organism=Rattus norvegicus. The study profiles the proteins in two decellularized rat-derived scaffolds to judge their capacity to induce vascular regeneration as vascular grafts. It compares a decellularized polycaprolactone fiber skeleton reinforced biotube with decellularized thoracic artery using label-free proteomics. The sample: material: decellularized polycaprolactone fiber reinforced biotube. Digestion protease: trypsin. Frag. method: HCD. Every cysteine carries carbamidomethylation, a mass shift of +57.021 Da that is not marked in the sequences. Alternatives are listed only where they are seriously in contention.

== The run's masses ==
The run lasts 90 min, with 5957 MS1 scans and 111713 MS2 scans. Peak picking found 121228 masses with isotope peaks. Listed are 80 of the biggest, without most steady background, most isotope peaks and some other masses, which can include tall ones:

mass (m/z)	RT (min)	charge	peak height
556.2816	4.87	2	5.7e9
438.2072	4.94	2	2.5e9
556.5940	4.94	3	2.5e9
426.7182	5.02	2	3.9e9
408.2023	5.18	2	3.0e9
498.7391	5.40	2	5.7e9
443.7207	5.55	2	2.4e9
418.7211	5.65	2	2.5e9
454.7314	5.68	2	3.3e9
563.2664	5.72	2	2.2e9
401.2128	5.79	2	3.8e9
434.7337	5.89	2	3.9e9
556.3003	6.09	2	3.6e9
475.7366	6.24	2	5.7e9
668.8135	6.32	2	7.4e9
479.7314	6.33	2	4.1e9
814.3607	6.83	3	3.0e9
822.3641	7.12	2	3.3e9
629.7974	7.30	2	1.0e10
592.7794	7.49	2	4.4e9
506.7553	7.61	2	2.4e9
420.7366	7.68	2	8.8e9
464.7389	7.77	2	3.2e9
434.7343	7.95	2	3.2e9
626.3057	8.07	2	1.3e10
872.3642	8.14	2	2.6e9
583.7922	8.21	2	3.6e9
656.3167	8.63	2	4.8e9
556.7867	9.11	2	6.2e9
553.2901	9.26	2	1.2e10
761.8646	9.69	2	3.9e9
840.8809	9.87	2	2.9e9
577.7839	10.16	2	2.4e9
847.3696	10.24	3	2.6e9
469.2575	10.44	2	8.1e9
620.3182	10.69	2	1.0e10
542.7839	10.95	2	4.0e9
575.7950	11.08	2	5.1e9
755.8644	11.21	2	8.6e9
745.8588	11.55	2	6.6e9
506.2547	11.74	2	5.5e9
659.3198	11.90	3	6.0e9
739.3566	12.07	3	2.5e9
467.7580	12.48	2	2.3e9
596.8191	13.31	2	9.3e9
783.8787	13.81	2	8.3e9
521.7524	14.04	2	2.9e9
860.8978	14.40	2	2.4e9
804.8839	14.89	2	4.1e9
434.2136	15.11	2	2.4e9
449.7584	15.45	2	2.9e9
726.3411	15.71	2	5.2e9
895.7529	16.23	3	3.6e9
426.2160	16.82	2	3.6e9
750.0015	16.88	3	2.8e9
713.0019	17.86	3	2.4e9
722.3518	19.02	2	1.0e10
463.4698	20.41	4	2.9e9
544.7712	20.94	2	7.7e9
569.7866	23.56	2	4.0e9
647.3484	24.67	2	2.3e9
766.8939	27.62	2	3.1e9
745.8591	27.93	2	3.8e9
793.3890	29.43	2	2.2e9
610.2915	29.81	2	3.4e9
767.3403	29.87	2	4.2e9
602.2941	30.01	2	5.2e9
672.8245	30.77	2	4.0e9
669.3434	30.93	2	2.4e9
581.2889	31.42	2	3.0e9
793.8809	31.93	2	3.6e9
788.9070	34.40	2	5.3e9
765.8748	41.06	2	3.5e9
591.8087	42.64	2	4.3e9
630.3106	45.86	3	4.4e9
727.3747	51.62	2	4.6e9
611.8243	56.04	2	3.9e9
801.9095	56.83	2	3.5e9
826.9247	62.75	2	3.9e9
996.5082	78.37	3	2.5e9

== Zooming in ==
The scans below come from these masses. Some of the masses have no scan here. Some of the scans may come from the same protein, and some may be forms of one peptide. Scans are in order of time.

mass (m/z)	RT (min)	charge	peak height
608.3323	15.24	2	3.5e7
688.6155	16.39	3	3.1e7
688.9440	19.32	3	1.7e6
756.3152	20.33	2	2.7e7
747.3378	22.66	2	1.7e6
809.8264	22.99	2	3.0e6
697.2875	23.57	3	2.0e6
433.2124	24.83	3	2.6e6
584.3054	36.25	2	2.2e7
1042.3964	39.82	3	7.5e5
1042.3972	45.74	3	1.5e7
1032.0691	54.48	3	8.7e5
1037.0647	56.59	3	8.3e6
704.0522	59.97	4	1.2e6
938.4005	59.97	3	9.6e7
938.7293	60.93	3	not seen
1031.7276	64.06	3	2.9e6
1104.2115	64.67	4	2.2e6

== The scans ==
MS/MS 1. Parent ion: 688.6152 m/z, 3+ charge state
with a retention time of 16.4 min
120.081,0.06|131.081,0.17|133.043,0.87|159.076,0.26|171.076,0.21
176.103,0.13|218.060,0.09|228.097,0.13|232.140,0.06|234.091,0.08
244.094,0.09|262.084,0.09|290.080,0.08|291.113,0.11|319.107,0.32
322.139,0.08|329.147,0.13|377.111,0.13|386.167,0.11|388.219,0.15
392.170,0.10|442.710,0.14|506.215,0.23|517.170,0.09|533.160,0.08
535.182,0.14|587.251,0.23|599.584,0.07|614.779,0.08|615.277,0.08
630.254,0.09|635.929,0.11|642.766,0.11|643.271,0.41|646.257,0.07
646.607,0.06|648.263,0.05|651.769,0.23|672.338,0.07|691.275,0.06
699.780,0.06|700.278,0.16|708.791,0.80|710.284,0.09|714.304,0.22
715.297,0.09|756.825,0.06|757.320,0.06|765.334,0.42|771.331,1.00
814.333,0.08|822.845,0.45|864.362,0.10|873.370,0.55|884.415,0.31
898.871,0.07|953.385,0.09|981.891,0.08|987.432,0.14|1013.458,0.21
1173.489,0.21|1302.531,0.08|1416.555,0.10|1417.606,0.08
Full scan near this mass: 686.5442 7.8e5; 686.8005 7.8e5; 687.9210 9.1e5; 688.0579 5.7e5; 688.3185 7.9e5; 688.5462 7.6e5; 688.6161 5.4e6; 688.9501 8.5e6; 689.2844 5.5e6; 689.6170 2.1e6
What each peak is: 232.140 [y2 +GR], 392.170 [y3 +C], 506.215 [y4 +N], 643.271 [y5 +H], 322.139 [y5(2+)], 714.304 [y6 +A], 771.331 [y7 +G], 386.167 [y7(2+)], 884.415 [y8 +I], 442.710 [y8(2+)], 1013.458 [y9 +E], 1173.489 [y10 +C], 587.251 [y10(2+)], 1302.531 [y11 +E], 651.769 [y11(2+)], 708.791 [y12(2+) +N], 765.334 [y13(2+) +I], 822.845 [y14(2+) +D], 873.370 [y15(2+) +T], 953.385 [y16(2+) +C], 635.929 [y16(3+)], 981.891 [y17(2+) +G], 159.076 [b2 +TG], 319.107 [b3 +C], 535.182 [b5 +TD], 648.263 [b6 +I], 642.766 [y11-H2O(2+)], 699.780 [y12-H2O(2+)], 700.278 [y12-NH3(2+)], 756.825 [y13-NH3(2+)], 814.333 [y14-NH3(2+)], 864.362 [y15-H2O(2+)], 517.170 [b5-H2O], 630.254 [b6-H2O], 131.081 [a2], 291.113 [a3], 218.060 [internal GC], 234.091 [internal CT-CO], 244.094 [internal NE], 262.084 [internal CT], 290.080 [internal EC], 377.111 [internal CTD], 133.043 [immonium C(cam)], 757.320 [y13-NH3(2+) 13C]
Leading candidate: TGCTDINECEIGAHNCGR (high, 99%)

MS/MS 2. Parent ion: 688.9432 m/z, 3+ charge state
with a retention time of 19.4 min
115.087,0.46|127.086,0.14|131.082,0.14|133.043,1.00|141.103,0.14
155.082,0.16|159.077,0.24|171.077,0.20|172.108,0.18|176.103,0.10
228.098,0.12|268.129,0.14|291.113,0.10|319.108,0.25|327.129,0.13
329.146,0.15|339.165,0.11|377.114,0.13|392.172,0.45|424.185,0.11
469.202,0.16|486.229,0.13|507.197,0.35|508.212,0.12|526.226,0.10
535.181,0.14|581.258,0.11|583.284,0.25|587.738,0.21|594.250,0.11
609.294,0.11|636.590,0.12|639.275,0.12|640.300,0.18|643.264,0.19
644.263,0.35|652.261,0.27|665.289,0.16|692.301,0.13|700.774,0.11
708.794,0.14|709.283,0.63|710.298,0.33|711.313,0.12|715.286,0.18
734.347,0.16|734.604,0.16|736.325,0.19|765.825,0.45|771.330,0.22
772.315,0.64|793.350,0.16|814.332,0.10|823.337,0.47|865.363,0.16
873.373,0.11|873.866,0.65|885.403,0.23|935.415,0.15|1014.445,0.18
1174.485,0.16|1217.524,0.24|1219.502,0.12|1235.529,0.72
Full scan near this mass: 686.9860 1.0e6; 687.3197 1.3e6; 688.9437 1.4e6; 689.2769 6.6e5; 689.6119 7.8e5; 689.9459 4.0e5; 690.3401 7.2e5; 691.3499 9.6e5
Against scan 1, the neutral mass is about 0.98 Da heavier. Recurring here: scan 1's b2, b3, b5 and y3. Shifted by that mass: scan 1's y4 to 507.197, y5 to 644.263, y6 to 715.286, y7 to 772.315, y8 to 885.403.
What each peak is: 392.172 [y3 +CGR], 507.197 [y4 +N[Deamidated]], 644.263 [y5 +H], 715.286 [y6 +A], 772.315 [y7 +G], 885.403 [y8 +I], 1014.445 [y9 +E], 1174.485 [y10 +C], 587.738 [y10(2+)], 652.261 [y11(2+) +E], 709.283 [y12(2+) +N], 765.825 [y13(2+) +I], 823.337 [y14(2+) +D], 873.866 [y15(2+) +T], 159.077 [b2 +TG], 319.108 [b3 +C], 535.181 [b5 +TD], 643.264 [y11-H2O(2+)], 700.774 [y12-NH3(2+)], 814.332 [y14-H2O(2+)], 131.082 [a2], 291.113 [a3], 377.114 [internal CTD], 133.043 [immonium C(cam)]
Leading candidate: TGCTDINECEIGAHN[Deamidated]CGR (high, 99%)

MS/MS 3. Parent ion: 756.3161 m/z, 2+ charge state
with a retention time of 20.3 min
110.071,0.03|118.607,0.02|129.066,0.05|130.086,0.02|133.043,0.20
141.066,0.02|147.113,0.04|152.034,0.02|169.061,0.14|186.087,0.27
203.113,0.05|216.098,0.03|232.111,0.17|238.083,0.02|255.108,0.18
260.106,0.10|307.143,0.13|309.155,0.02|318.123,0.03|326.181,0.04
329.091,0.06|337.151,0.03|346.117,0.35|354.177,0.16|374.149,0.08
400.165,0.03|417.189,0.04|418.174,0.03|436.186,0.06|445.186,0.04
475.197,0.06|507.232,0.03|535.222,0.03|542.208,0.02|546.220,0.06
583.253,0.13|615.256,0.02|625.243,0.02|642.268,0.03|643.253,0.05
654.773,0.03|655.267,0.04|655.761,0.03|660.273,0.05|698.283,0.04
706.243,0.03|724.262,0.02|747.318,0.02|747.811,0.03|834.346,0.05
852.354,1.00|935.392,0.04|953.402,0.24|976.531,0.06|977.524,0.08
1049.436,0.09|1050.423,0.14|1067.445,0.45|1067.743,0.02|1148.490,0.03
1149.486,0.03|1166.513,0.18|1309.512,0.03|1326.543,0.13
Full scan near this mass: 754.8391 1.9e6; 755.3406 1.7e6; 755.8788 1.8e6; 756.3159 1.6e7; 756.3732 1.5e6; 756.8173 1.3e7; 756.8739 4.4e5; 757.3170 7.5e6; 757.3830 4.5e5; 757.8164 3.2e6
What each peak is: 147.113 [y1 +K], 307.143 [y2 +C], 436.186 [y3 +E], 583.253 [y4 +F], 698.283 [y5 +D], 852.354 [y7 +PG], 953.402 [y8 +T], 1067.445 [y9 +N], 1166.513 [y10 +V], 1326.543 [y11 +C], 186.087 [b2 +GQ], 346.117 [b3 +C], 445.186 [b4 +V], 660.273 [b6 +NT], 130.086 [y1-NH3], 418.174 [y3-H2O], 834.346 [y7-H2O], 935.392 [y8-H2O], 1049.436 [y9-H2O], 1050.423 [y9-NH3], 1149.486 [y10-NH3], 1309.512 [y11-NH3], 654.773 [y11-H2O(2+)], 655.267 [y11-NH3(2+)], 169.061 [b2-NH3], 329.091 [b3-NH3], 542.208 [b5-NH3], 642.268 [b6-H2O], 643.253 [b6-NH3], 318.123 [a3], 417.189 [a4], 216.098 [internal NT], 232.111 [internal CV-CO], 260.106 [internal CV], 374.149 [internal CVN], 475.197 [internal CVNT], 546.220 [internal PGDFE], 133.043 [immonium C(cam)]
Leading candidate: GQCVNTPGDFECK (high, 99%)

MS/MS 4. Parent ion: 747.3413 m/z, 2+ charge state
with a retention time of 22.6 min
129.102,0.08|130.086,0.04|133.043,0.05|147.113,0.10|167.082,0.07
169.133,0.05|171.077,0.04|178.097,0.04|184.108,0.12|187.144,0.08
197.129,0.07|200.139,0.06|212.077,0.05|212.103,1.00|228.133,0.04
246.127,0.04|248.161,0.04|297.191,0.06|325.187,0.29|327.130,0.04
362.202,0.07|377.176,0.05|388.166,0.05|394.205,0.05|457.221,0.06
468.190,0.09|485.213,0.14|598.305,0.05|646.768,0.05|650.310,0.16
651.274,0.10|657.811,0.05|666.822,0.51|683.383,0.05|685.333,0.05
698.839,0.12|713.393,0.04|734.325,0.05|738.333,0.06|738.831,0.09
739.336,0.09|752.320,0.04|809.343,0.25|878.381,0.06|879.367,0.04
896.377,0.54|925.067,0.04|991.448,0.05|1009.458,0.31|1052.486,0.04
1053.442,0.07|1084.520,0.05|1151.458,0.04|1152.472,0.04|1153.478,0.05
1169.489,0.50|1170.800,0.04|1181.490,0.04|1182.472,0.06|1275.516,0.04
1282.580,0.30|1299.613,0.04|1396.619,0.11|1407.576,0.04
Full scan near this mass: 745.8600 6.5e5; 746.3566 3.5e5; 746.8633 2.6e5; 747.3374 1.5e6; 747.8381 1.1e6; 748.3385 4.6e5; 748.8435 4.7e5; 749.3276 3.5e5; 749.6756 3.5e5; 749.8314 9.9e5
What each peak is: 147.113 [y1 +K], 248.161 [y2 +T], 362.202 [y3 +N], 651.274 [y5 +CE], 752.320 [y6 +T], 809.343 [y7 +G], 896.377 [y8 +S], 1009.458 [y9 +L], 1169.489 [y10 +C], 1282.580 [y11 +I], 1396.619 [y12 +N], 212.103 [b2 +PN], 325.187 [b3 +I], 485.213 [b4 +C], 598.305 [b5 +L], 685.333 [b6 +S], 129.102 [y1-H2O], 130.086 [y1-NH3], 991.448 [y9-H2O], 1152.472 [y10-NH3], 468.190 [b4-NH3], 184.108 [a2], 297.191 [a3], 457.221 [a4], 738.333 [p-H2O(2+)], 738.831 [p-NH3(2+)], 200.139 [internal NI-CO], 228.133 [internal NI], 388.166 [internal NIC], 133.043 [immonium C(cam)], 739.336 [p-NH3(2+) 13C], 1153.478 [y10-NH3 13C]
Leading candidate: PNICLSGTCENTK (high, 99%)

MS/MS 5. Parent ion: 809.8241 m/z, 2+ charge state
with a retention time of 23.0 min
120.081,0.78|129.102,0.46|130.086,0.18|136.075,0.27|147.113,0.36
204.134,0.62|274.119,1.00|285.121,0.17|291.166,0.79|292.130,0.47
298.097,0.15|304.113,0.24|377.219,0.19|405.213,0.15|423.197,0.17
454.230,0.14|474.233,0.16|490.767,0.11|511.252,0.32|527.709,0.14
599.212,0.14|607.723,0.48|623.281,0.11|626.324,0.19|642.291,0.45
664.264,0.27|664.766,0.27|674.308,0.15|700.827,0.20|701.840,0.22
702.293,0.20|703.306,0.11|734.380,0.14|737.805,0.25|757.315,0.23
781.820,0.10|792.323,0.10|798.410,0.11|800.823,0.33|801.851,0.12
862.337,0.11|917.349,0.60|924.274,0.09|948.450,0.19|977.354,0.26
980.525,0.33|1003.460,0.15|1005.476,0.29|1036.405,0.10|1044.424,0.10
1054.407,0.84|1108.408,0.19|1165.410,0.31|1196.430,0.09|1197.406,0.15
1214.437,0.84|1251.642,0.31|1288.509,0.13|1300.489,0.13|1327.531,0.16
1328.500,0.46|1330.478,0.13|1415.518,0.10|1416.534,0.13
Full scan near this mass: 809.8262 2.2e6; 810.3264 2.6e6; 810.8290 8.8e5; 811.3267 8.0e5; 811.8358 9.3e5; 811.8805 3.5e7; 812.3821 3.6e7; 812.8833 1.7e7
What each peak is: 147.113 [y1 +K], 204.134 [y2 +G], 291.166 [y3 +S], 454.230 [y4 +Y], 511.252 [y5 +G], 642.291 [y6 +M], 757.315 [y7 +D], 917.349 [y8 +C], 1054.407 [y9 +H], 527.709 [y9(2+)], 1214.437 [y10 +C], 607.723 [y10(2+)], 1327.531 [y11 +I], 664.264 [y11(2+)], 737.805 [y12(2+) +F], 292.130 [b3 +GSF], 405.213 [b4 +I], 862.337 [b7 +CHC], 977.354 [b8 +D], 1108.408 [b9 +M], 1165.410 [b10 +G], 1328.500 [b11 +Y], 1415.518 [b12 +S], 129.102 [y1-H2O], 130.086 [y1-NH3], 1036.405 [y9-H2O], 1196.430 [y10-H2O], 1197.406 [y10-NH3], 599.212 [y10-NH3(2+)], 274.119 [b3-H2O], 377.219 [a4], 1300.489 [a11], 800.823 [p-H2O(2+)], 298.097 [internal CH], 120.081 [immonium F], 136.075 [immonium Y], 664.766 [y11(2+) 13C]
Leading candidate: GSFICHCDMGYSGK (high, 99%)

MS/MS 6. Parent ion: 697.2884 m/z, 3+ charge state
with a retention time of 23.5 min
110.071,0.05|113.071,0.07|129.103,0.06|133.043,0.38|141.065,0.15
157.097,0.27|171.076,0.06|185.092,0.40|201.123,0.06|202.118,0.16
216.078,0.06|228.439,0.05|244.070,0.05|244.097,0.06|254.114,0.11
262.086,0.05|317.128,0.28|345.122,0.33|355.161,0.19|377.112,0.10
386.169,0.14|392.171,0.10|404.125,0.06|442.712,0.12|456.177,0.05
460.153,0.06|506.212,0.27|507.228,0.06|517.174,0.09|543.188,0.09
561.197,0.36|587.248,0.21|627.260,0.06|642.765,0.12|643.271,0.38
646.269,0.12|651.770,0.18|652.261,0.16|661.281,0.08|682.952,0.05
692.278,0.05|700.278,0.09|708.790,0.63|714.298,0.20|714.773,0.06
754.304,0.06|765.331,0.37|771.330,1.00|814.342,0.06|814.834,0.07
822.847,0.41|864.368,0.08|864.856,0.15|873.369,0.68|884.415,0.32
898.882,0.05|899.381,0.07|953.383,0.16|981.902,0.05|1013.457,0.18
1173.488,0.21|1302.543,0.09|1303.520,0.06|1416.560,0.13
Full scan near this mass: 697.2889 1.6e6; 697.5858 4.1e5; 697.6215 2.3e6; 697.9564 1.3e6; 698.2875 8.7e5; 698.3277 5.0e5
Against scan 1, the neutral mass is about 26.02 Da heavier. The peaks in common include that scan's y10(2+), y11(2+), y12(2+), y13(2+), y14(2+), y15(2+), y16(2+) and y17(2+). Moved by the same mass: scan 1's b2 to 185.092, b3 to 345.122, b5 to 561.197.
What each peak is: 392.171 [y3 +CGR], 506.212 [y4 +N], 643.271 [y5 +H], 771.330 [y7 +GA], 386.169 [y7(2+)], 884.415 [y8 +I], 442.712 [y8(2+)], 1013.457 [y9 +E], 507.228 [y9(2+)], 1173.488 [y10 +C], 587.248 [y10(2+)], 651.770 [y11(2+) +E], 1416.560 [y12 +N], 708.790 [y12(2+)], 765.331 [y13(2+) +I], 822.847 [y14(2+) +D], 873.369 [y15(2+) +T], 953.383 [y16(2+) +C], 981.902 [y17(2+) +G], 185.092 [b2 +[Delta:H(2)C(2)]-TG], 345.122 [b3 +C], 561.197 [b5 +TD], 754.304 [y7-NH3], 642.765 [y11-H2O(2+)], 700.278 [y12-NH3(2+)], 864.368 [y15-H2O(2+)], 864.856 [y15-NH3(2+)], 543.188 [b5-H2O], 157.097 [a2], 317.128 [a3], 262.086 [internal CT], 377.112 [internal CTD], 404.125 [internal NEC], 110.071 [immonium H], 133.043 [immonium C(cam)]
Leading candidate: [Delta:H(2)C(2)]-TGCTDINECEIGAHNCGR (medium, 80%)

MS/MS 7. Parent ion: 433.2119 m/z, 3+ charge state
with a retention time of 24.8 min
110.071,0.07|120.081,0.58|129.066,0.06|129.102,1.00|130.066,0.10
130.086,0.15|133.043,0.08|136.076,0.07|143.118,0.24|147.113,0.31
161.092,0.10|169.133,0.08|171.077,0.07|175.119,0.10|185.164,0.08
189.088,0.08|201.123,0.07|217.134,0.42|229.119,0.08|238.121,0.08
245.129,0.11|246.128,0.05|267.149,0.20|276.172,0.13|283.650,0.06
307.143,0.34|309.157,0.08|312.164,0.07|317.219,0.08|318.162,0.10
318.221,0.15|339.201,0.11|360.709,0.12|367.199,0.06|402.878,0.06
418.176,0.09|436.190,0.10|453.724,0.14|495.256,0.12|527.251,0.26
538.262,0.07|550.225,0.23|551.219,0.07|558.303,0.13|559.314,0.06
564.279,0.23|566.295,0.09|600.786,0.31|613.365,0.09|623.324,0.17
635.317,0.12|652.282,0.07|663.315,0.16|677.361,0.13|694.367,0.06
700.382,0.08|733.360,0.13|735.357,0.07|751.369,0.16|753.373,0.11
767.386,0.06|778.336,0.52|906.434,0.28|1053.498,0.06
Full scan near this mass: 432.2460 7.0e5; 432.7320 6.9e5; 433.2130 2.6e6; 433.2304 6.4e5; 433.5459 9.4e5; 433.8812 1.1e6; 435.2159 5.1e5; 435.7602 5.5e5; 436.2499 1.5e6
What each peak is: 147.113 [y1 +K], 307.143 [y2 +C], 436.190 [y3 +E], 550.225 [y4 +N], 663.315 [y5 +I], 778.336 [y6 +D], 906.434 [y7 +K], 453.724 [y7(2+)], 1053.498 [y8 +F], 527.251 [y8(2+)], 600.786 [y9(2+) +F], 245.129 [b2 +PF], 635.317 [b5 +FKD], 318.162 [b5(2+)], 129.102 [y1-H2O], 130.086 [y1-NH3], 418.176 [y3-H2O], 309.157 [b5-H2O(2+)], 217.134 [a2], 201.123 [internal DI-CO], 229.119 [internal DI], 276.172 [internal FK], 538.262 [internal FFKD], 120.081 [immonium F], 133.043 [immonium C(cam)]
Leading candidate: PFFKDINECK (high, 99%)

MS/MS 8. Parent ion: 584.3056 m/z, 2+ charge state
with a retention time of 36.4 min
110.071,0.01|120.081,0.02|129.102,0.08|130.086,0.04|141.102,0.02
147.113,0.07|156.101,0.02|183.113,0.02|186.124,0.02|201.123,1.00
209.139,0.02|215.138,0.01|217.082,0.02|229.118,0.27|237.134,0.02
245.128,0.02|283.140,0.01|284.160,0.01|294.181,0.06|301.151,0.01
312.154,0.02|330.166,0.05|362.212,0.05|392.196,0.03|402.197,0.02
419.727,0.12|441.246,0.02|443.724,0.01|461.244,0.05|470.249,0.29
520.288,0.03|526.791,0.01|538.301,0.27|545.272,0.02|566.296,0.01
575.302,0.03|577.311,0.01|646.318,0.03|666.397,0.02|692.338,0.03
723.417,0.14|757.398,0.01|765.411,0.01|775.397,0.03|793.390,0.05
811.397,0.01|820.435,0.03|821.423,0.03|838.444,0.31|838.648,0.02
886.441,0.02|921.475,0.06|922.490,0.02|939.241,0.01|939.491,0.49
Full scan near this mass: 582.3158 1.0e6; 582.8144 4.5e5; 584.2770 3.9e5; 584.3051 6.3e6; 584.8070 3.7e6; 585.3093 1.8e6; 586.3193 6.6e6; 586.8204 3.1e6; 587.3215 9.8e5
What each peak is: 147.113 [y1 +K], 294.181 [y2 +F], 441.246 [y3 +F], 538.301 [y4 +P], 666.397 [y5 +K], 723.417 [y6 +G], 362.212 [y6(2+)], 838.444 [y7 +N[Deamidated]], 419.727 [y7(2+)], 939.491 [y8 +T], 470.249 [y8(2+)], 526.791 [y9(2+) +I], 229.118 [b2 +DI], 330.166 [b3 +T], 129.102 [y1-H2O], 130.086 [y1-NH3], 520.288 [y4-H2O], 821.423 [y7-NH3], 921.475 [y8-H2O], 461.244 [y8-H2O(2+)], 312.154 [b3-H2O], 201.123 [a2], 575.302 [p-H2O(2+)], 186.124 [internal GK], 215.138 [internal IT], 217.082 [internal TN[Deamidated]], 245.128 [internal PF], 301.151 [internal N[Deamidated]GK], 392.196 [internal PFF], 402.197 [internal TN[Deamidated]GK], 120.081 [immonium F]
Leading candidate: DITN[Deamidated]GKPFFK (high, 99%)

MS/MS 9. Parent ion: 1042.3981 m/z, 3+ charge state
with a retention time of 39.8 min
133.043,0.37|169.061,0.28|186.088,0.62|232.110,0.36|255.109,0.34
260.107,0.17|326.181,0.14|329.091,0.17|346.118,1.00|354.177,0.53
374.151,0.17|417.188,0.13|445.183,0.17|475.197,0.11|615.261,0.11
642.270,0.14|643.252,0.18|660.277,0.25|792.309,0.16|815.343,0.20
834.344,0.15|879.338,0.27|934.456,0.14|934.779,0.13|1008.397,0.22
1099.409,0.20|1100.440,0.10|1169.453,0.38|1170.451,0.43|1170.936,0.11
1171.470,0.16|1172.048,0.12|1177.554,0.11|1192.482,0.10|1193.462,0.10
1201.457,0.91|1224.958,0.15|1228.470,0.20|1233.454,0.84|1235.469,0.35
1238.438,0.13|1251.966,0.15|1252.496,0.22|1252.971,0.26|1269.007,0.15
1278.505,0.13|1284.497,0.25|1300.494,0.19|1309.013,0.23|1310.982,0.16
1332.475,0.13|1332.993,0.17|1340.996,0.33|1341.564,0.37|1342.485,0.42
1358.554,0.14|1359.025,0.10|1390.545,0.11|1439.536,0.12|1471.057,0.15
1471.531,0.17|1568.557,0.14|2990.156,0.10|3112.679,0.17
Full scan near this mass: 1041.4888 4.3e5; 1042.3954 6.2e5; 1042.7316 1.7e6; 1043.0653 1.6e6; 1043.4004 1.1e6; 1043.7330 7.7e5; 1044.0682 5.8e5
What each peak is: 792.309 [y6], 879.338 [y7 +S], 1008.397 [y8 +E], 1171.470 [y9 +Y], 1228.470 [y10 +G], 1233.454 [y20(2+)], 1340.996 [y22(2+) +NT], 1390.545 [y23(2+) +V], 186.088 [b2 +GQ], 346.118 [b3 +C], 445.183 [b4 +V], 660.277 [b6 +NT], 815.343 [y7-CH4SO], 1201.457 [y20-CH4SO(2+)], 1224.958 [y20-NH3(2+)], 1332.475 [y22-NH3(2+)], 169.061 [b2-NH3], 329.091 [b3-NH3], 642.270 [b6-H2O], 643.252 [b6-NH3], 417.188 [a4], 374.151 [internal CVN], 475.197 [internal CVNT], 133.043 [immonium C(cam)]
Leading candidate: GQCVNTPGDFECKCDEGYESGFM[Oxidation]M[Dioxidation]MK (very low, 15%); else GQCVNTPGDFECKCDEGYESGFMM[Dioxidation]M[Oxidation]K (very low, 10%); else GQCVNTPGDFECKCDEGYESGFM[Oxidation]MM[Dioxidation]K (very low, 10%)

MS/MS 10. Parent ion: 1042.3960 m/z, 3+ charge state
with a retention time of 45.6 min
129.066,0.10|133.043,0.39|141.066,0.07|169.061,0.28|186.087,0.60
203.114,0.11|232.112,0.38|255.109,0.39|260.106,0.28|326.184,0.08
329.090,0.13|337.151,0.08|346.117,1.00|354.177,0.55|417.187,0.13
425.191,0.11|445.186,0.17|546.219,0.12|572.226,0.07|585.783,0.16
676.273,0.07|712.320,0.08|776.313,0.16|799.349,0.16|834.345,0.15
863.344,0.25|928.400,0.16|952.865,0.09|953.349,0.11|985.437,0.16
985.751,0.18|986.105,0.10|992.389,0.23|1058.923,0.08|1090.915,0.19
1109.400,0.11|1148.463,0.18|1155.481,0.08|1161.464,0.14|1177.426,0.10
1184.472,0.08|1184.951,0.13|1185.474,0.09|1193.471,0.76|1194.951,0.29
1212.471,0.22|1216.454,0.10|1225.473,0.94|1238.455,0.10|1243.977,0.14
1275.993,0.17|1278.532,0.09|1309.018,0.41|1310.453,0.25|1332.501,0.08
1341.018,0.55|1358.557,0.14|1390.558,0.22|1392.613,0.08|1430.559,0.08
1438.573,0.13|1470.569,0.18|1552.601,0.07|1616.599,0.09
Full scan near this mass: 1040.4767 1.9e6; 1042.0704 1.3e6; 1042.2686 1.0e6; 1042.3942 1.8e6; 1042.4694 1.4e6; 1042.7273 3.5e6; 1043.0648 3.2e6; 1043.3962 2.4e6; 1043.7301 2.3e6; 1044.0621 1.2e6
What each peak is: 572.226 [y4], 776.313 [y6 +GF], 863.344 [y7 +S], 992.389 [y8 +E], 1212.471 [y10 +GY], 1616.599 [y13 +CDE], 952.865 [y15(2+) +CK], 1090.915 [y17(2+) +FE], 1341.018 [y22(2+)], 1390.558 [y23(2+) +V], 1470.569 [y24(2+) +C], 186.087 [b2 +GQ], 346.117 [b3 +C], 445.186 [b4 +V], 1332.501 [y22-NH3(2+)], 169.061 [b2-NH3], 329.090 [b3-NH3], 1194.951 [b21-H2O(2+)], 133.043 [immonium C(cam)]
Leading candidate: GQCVNTP[Oxidation]GDFECKCDEGYESGFM[Dioxidation]MMK (low, 40%)

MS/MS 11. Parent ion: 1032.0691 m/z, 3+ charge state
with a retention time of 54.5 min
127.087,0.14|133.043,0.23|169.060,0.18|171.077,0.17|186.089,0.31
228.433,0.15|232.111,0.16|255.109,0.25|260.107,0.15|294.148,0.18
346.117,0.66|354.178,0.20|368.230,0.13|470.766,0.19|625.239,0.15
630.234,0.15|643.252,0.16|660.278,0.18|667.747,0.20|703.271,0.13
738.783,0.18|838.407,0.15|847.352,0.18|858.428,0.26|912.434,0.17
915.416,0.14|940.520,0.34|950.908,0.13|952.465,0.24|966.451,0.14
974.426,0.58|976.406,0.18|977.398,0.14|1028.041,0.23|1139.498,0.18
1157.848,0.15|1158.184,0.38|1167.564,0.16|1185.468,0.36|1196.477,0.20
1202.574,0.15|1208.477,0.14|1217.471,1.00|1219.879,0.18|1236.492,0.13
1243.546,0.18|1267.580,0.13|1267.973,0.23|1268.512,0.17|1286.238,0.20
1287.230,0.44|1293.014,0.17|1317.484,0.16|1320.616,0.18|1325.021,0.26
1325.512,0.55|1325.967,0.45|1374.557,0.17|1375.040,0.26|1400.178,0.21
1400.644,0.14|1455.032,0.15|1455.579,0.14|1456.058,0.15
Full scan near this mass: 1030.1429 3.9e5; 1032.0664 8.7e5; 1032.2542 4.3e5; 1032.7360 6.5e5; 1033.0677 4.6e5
What each peak is: 294.148 [y2 +M[Oxidation]K], 847.352 [y7], 976.406 [y8 +E], 1196.477 [y10 +GY], 1325.512 [y11 +E], 1217.471 [y20(2+)], 1267.973 [y21(2+) +T], 1325.021 [y22(2+) +N], 1374.557 [y23(2+) +V], 186.089 [b2 +GQ], 346.117 [b3 +C], 660.278 [b6 +VNT], 1185.468 [y20-CH4SO(2+)], 1208.477 [y20-H2O(2+)], 1293.014 [y22-CH4SO(2+)], 169.060 [b2-NH3], 643.252 [b6-NH3], 133.043 [immonium C(cam)]
Leading candidate: GQCVNTPGDFECKCDEGYESGFMMM[Oxidation]K as its M+1 isotope (medium, 75%); else GQCVNTPGDFECKCDEGYESGFMM[Oxidation]MK as its M+1 isotope (very low, 10%); else GQCVNTPGDFECKCDEGYESGFM[Oxidation]MMK as its M+1 isotope (very low, 5%)

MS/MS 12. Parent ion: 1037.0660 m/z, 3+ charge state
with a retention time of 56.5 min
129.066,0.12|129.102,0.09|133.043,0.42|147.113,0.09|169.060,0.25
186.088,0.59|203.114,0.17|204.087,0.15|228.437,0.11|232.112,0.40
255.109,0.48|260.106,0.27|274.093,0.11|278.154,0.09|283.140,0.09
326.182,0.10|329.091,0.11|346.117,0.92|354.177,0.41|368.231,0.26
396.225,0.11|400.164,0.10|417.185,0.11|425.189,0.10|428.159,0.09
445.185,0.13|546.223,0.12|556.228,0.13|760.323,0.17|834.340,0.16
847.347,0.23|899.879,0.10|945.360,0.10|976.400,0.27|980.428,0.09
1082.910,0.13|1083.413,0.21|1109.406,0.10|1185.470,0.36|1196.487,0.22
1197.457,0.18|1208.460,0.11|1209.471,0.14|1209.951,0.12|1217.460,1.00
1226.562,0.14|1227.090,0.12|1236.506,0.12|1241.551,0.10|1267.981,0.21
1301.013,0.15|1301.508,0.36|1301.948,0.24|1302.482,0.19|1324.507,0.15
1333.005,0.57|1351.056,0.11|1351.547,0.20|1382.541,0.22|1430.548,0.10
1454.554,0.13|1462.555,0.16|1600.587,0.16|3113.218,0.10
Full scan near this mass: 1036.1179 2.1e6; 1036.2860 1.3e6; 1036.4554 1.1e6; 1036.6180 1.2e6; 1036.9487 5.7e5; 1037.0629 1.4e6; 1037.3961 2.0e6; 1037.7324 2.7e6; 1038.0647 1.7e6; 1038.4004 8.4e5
What each peak is: none made
Leading candidate: no confident match

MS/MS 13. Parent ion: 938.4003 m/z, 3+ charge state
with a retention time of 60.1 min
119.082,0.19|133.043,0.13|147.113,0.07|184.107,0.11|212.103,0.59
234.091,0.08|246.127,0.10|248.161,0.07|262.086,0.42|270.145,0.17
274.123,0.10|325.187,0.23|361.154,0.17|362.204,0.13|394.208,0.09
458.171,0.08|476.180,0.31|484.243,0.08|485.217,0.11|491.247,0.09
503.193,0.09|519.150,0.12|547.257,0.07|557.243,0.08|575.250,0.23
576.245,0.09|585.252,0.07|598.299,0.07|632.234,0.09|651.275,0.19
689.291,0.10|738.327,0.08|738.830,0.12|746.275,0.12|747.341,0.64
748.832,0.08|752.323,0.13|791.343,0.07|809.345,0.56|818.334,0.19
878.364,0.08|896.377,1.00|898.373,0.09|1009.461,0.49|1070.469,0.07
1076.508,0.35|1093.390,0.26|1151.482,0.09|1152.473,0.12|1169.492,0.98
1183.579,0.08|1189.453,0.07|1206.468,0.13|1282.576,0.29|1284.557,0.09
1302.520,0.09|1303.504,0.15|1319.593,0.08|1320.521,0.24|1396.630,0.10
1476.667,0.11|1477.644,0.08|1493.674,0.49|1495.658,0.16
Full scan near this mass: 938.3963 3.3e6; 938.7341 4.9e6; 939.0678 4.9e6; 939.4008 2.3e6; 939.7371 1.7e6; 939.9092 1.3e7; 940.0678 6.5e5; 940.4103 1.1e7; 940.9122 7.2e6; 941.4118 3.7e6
Relative to scan 4, the neutral mass is about 1319.51 Da heavier. The peaks in common include scan 4's y5, y6, y7, y8, y9, y10, y11 and y12.
What each peak is: 147.113 [y1 +K], 248.161 [y2 +T], 362.204 [y3 +N], 491.247 [y4 +E], 246.127 [y4(2+)], 651.275 [y5 +C], 752.323 [y6 +T], 809.345 [y7 +G], 896.377 [y8 +S], 1009.461 [y9 +L], 1169.492 [y10 +C], 585.252 [y10(2+)], 1282.576 [y11 +I], 1396.630 [y12 +N], 1493.674 [y13 +P], 747.341 [y13(2+)], 262.086 [b2 +TC], 361.154 [b3 +V], 476.180 [b4 +D], 575.250 [b5 +V], 689.291 [b6 +N], 818.334 [b7 +E], 1093.390 [b9 +CD], 1206.468 [b10 +L], 1320.521 [b11 +N], 791.343 [y7-H2O], 878.364 [y8-H2O], 1151.482 [y10-H2O], 1152.473 [y10-NH3], 576.245 [y10-H2O(2+)], 738.327 [y13-H2O(2+)], 738.830 [y13-NH3(2+)], 458.171 [b4-H2O], 557.243 [b5-H2O], 1189.453 [b10-NH3], 1302.520 [b11-H2O], 1303.504 [b11-NH3], 234.091 [a2], 547.257 [a5], 184.107 [internal NP-CO], 212.103 [internal NP], 274.123 [internal IC], 325.187 [internal LNP], 485.217 [internal PNIC], 503.193 [internal VNEC], 519.150 [internal NECD], 598.299 [internal PNICL], 133.043 [immonium C(cam)]
Leading candidate: TCVDVNECDLNPNICLSGTCENTK (high, 99%)

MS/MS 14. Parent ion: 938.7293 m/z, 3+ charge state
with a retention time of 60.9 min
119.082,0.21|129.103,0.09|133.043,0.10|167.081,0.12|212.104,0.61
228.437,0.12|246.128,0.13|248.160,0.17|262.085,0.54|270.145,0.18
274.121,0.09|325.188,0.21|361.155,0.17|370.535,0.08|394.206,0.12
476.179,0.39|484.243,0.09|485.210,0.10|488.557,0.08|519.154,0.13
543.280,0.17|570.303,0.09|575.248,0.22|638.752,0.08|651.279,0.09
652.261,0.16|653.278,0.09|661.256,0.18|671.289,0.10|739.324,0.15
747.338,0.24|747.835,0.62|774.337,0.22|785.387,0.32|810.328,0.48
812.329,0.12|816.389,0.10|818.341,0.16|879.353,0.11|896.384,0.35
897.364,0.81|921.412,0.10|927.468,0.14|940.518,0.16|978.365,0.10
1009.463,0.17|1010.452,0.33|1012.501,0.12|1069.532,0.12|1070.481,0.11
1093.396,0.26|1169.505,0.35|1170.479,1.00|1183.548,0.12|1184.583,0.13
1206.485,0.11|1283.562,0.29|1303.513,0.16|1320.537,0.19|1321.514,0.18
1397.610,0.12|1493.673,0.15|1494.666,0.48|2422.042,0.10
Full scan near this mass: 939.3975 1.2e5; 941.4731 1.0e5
Against scan 13, this peptide measures about 0.99 Da heavier. Shared peaks include scan 13's b3, b4, b5, b7, b9, b10, b11 and y2. Shifted by that mass: scan 13's y5 to 652.261, y7 to 810.328, y8 to 897.364, y9 to 1010.452, y10 to 1170.479.
What each peak is: 248.160 [y2 +TK], 652.261 [y5 +CEN[Deamidated]], 810.328 [y7 +GT], 897.364 [y8 +S], 1010.452 [y9 +L], 1170.479 [y10 +C], 1283.562 [y11 +I], 1397.610 [y12 +N], 1494.666 [y13 +P], 747.835 [y13(2+)], 262.085 [b2 +TC], 361.155 [b3 +V], 476.179 [b4 +D], 575.248 [b5 +V], 818.341 [b7 +NE], 978.365 [b8 +C], 1093.396 [b9 +D], 1206.485 [b10 +L], 1320.537 [b11 +N], 129.103 [y1-H2O], 879.353 [y8-H2O], 739.324 [y13-NH3(2+)], 671.289 [b6-H2O], 1303.513 [b11-NH3], 212.104 [internal NP], 246.128 [internal IC-CO], 274.121 [internal IC], 325.188 [internal LNP], 519.154 [internal NECD], 133.043 [immonium C(cam)]
Leading candidate: TCVDVNECDLNPNICLSGTCEN[Deamidated]TK (fairly high, 95%)

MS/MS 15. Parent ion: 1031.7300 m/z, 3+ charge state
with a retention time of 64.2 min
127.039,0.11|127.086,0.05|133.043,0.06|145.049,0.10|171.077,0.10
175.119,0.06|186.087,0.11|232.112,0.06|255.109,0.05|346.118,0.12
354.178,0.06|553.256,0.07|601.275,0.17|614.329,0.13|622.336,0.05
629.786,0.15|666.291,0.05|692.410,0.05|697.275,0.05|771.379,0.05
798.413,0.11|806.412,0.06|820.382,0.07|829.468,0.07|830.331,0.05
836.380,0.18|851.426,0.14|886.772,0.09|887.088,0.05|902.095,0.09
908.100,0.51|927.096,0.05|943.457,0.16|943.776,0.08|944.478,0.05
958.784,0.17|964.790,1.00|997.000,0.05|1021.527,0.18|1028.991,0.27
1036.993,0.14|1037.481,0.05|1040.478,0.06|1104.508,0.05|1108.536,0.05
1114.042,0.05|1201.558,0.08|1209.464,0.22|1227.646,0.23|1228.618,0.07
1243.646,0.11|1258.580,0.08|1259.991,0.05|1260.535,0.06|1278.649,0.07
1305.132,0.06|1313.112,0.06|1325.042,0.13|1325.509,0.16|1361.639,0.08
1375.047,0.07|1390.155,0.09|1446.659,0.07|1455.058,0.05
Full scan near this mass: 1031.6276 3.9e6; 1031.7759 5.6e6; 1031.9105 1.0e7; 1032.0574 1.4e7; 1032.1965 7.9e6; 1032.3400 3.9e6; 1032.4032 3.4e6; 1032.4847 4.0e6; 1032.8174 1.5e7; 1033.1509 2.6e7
What each peak is: none made
Leading candidate: unidentified

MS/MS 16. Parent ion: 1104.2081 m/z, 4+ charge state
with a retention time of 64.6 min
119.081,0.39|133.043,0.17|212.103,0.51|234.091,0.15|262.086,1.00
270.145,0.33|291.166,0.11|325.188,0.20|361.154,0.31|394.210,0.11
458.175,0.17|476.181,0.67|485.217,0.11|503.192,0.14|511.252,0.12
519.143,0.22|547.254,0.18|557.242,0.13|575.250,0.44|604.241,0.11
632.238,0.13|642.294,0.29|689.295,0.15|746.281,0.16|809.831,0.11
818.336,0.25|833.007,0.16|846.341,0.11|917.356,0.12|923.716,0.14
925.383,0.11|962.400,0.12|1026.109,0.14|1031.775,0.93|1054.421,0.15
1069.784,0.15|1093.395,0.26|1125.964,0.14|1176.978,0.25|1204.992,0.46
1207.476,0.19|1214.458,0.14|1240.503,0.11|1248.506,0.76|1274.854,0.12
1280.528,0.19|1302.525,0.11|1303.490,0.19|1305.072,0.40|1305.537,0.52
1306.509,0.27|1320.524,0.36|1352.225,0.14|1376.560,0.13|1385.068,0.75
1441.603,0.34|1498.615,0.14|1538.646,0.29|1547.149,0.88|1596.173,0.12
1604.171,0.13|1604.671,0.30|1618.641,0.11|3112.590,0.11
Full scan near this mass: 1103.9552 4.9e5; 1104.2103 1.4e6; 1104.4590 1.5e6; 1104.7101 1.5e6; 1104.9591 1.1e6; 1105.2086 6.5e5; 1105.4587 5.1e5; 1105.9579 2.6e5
What each peak is: 291.166 [y3 +SGK], 511.252 [y5 +GY], 642.294 [y6 +M], 917.356 [y8 +CD], 1054.421 [y9 +H], 1214.458 [y10 +C], 1618.641 [y14], 809.831 [y14(2+)], 1125.964 [y19(2+)], 1204.992 [y21(2+) +GT], 1248.506 [y22(2+) +S], 1385.068 [y24(2+) +CL], 923.716 [y24(3+)], 1441.603 [y25(2+) +I], 1498.615 [y26(2+) +N], 1547.149 [y27(2+) +P], 1031.775 [y27(3+)], 1604.171 [y28(2+) +N], 1069.784 [y28(3+)], 262.086 [b2 +TC], 361.154 [b3 +V], 476.181 [b4 +D], 575.250 [b5 +V], 689.295 [b6 +N], 818.336 [b7 +E], 1093.395 [b9 +CD], 1320.524 [b11 +LN], 1376.560 [y24-NH3(2+)], 1538.646 [y27-NH3(2+)], 458.175 [b4-H2O], 557.242 [b5-H2O], 1302.525 [b11-H2O], 1303.490 [b11-NH3], 234.091 [a2], 547.254 [a5], 212.103 [internal NP], 325.188 [internal LNP], 485.217 [internal PNIC], 503.192 [internal VNEC], 133.043 [immonium C(cam)], 1604.671 [y28(2+) 13C]
Leading candidate: TCVDVNECDLNPNICLSGTCENTKGSFICHCDMGYSGK as its M+1 isotope (high, 98%)

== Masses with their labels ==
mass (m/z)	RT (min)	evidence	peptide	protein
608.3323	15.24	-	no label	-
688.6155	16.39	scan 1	TGCTDINECEIGAHNCGR	Fbn1
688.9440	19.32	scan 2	TGCTDINECEIGAHN[Deamidated]CGR	Fbn1
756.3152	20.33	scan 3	GQCVNTPGDFECK	Fbn1
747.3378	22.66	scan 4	PNICLSGTCENTK	Fbn1
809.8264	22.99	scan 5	GSFICHCDMGYSGK	Fbn1
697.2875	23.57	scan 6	[Delta:H(2)C(2)]-TGCTDINECEIGAHNCGR (uncertain)	Fbn1, if the peptide is right
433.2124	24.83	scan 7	PFFKDINECK	Fbn1
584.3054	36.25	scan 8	DITN[Deamidated]GKPFFK	Fbn1
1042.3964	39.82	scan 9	GQCVNTPGDFECKCDEGYESGFM[Oxidation]M[Dioxidation]MK (only a guess)	Fbn1, if the peptide is right
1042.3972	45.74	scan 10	GQCVNTP[Oxidation]GDFECKCDEGYESGFM[Dioxidation]MMK (only a guess)	Fbn1, if the peptide is right
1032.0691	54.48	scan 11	GQCVNTPGDFECKCDEGYESGFMMM[Oxidation]K as its M+1 isotope (site uncertain)	Fbn1
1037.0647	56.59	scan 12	no label	-
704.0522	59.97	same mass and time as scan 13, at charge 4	TCVDVNECDLNPNICLSGTCENTK	Fbn1
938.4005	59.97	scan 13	TCVDVNECDLNPNICLSGTCENTK	Fbn1
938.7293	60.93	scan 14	TCVDVNECDLNPNICLSGTCEN[Deamidated]TK	Fbn1
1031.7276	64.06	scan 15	no label	-
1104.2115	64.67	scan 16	TCVDVNECDLNPNICLSGTCENTKGSFICHCDMGYSGK as its M+1 isotope	Fbn1

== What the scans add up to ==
- Scans 1, 2, 3, 4, 5, 7, 8, 11, 13, 14 and 16: 9 peptides of Fibrillin-1 (Fbn1, A6HPX0). These scans cover residues 1019-1034, 1085-1110, 1278-1315 and 1319-1336 of its 2872 residues. Scans 6, 9 and 10 may belong here too.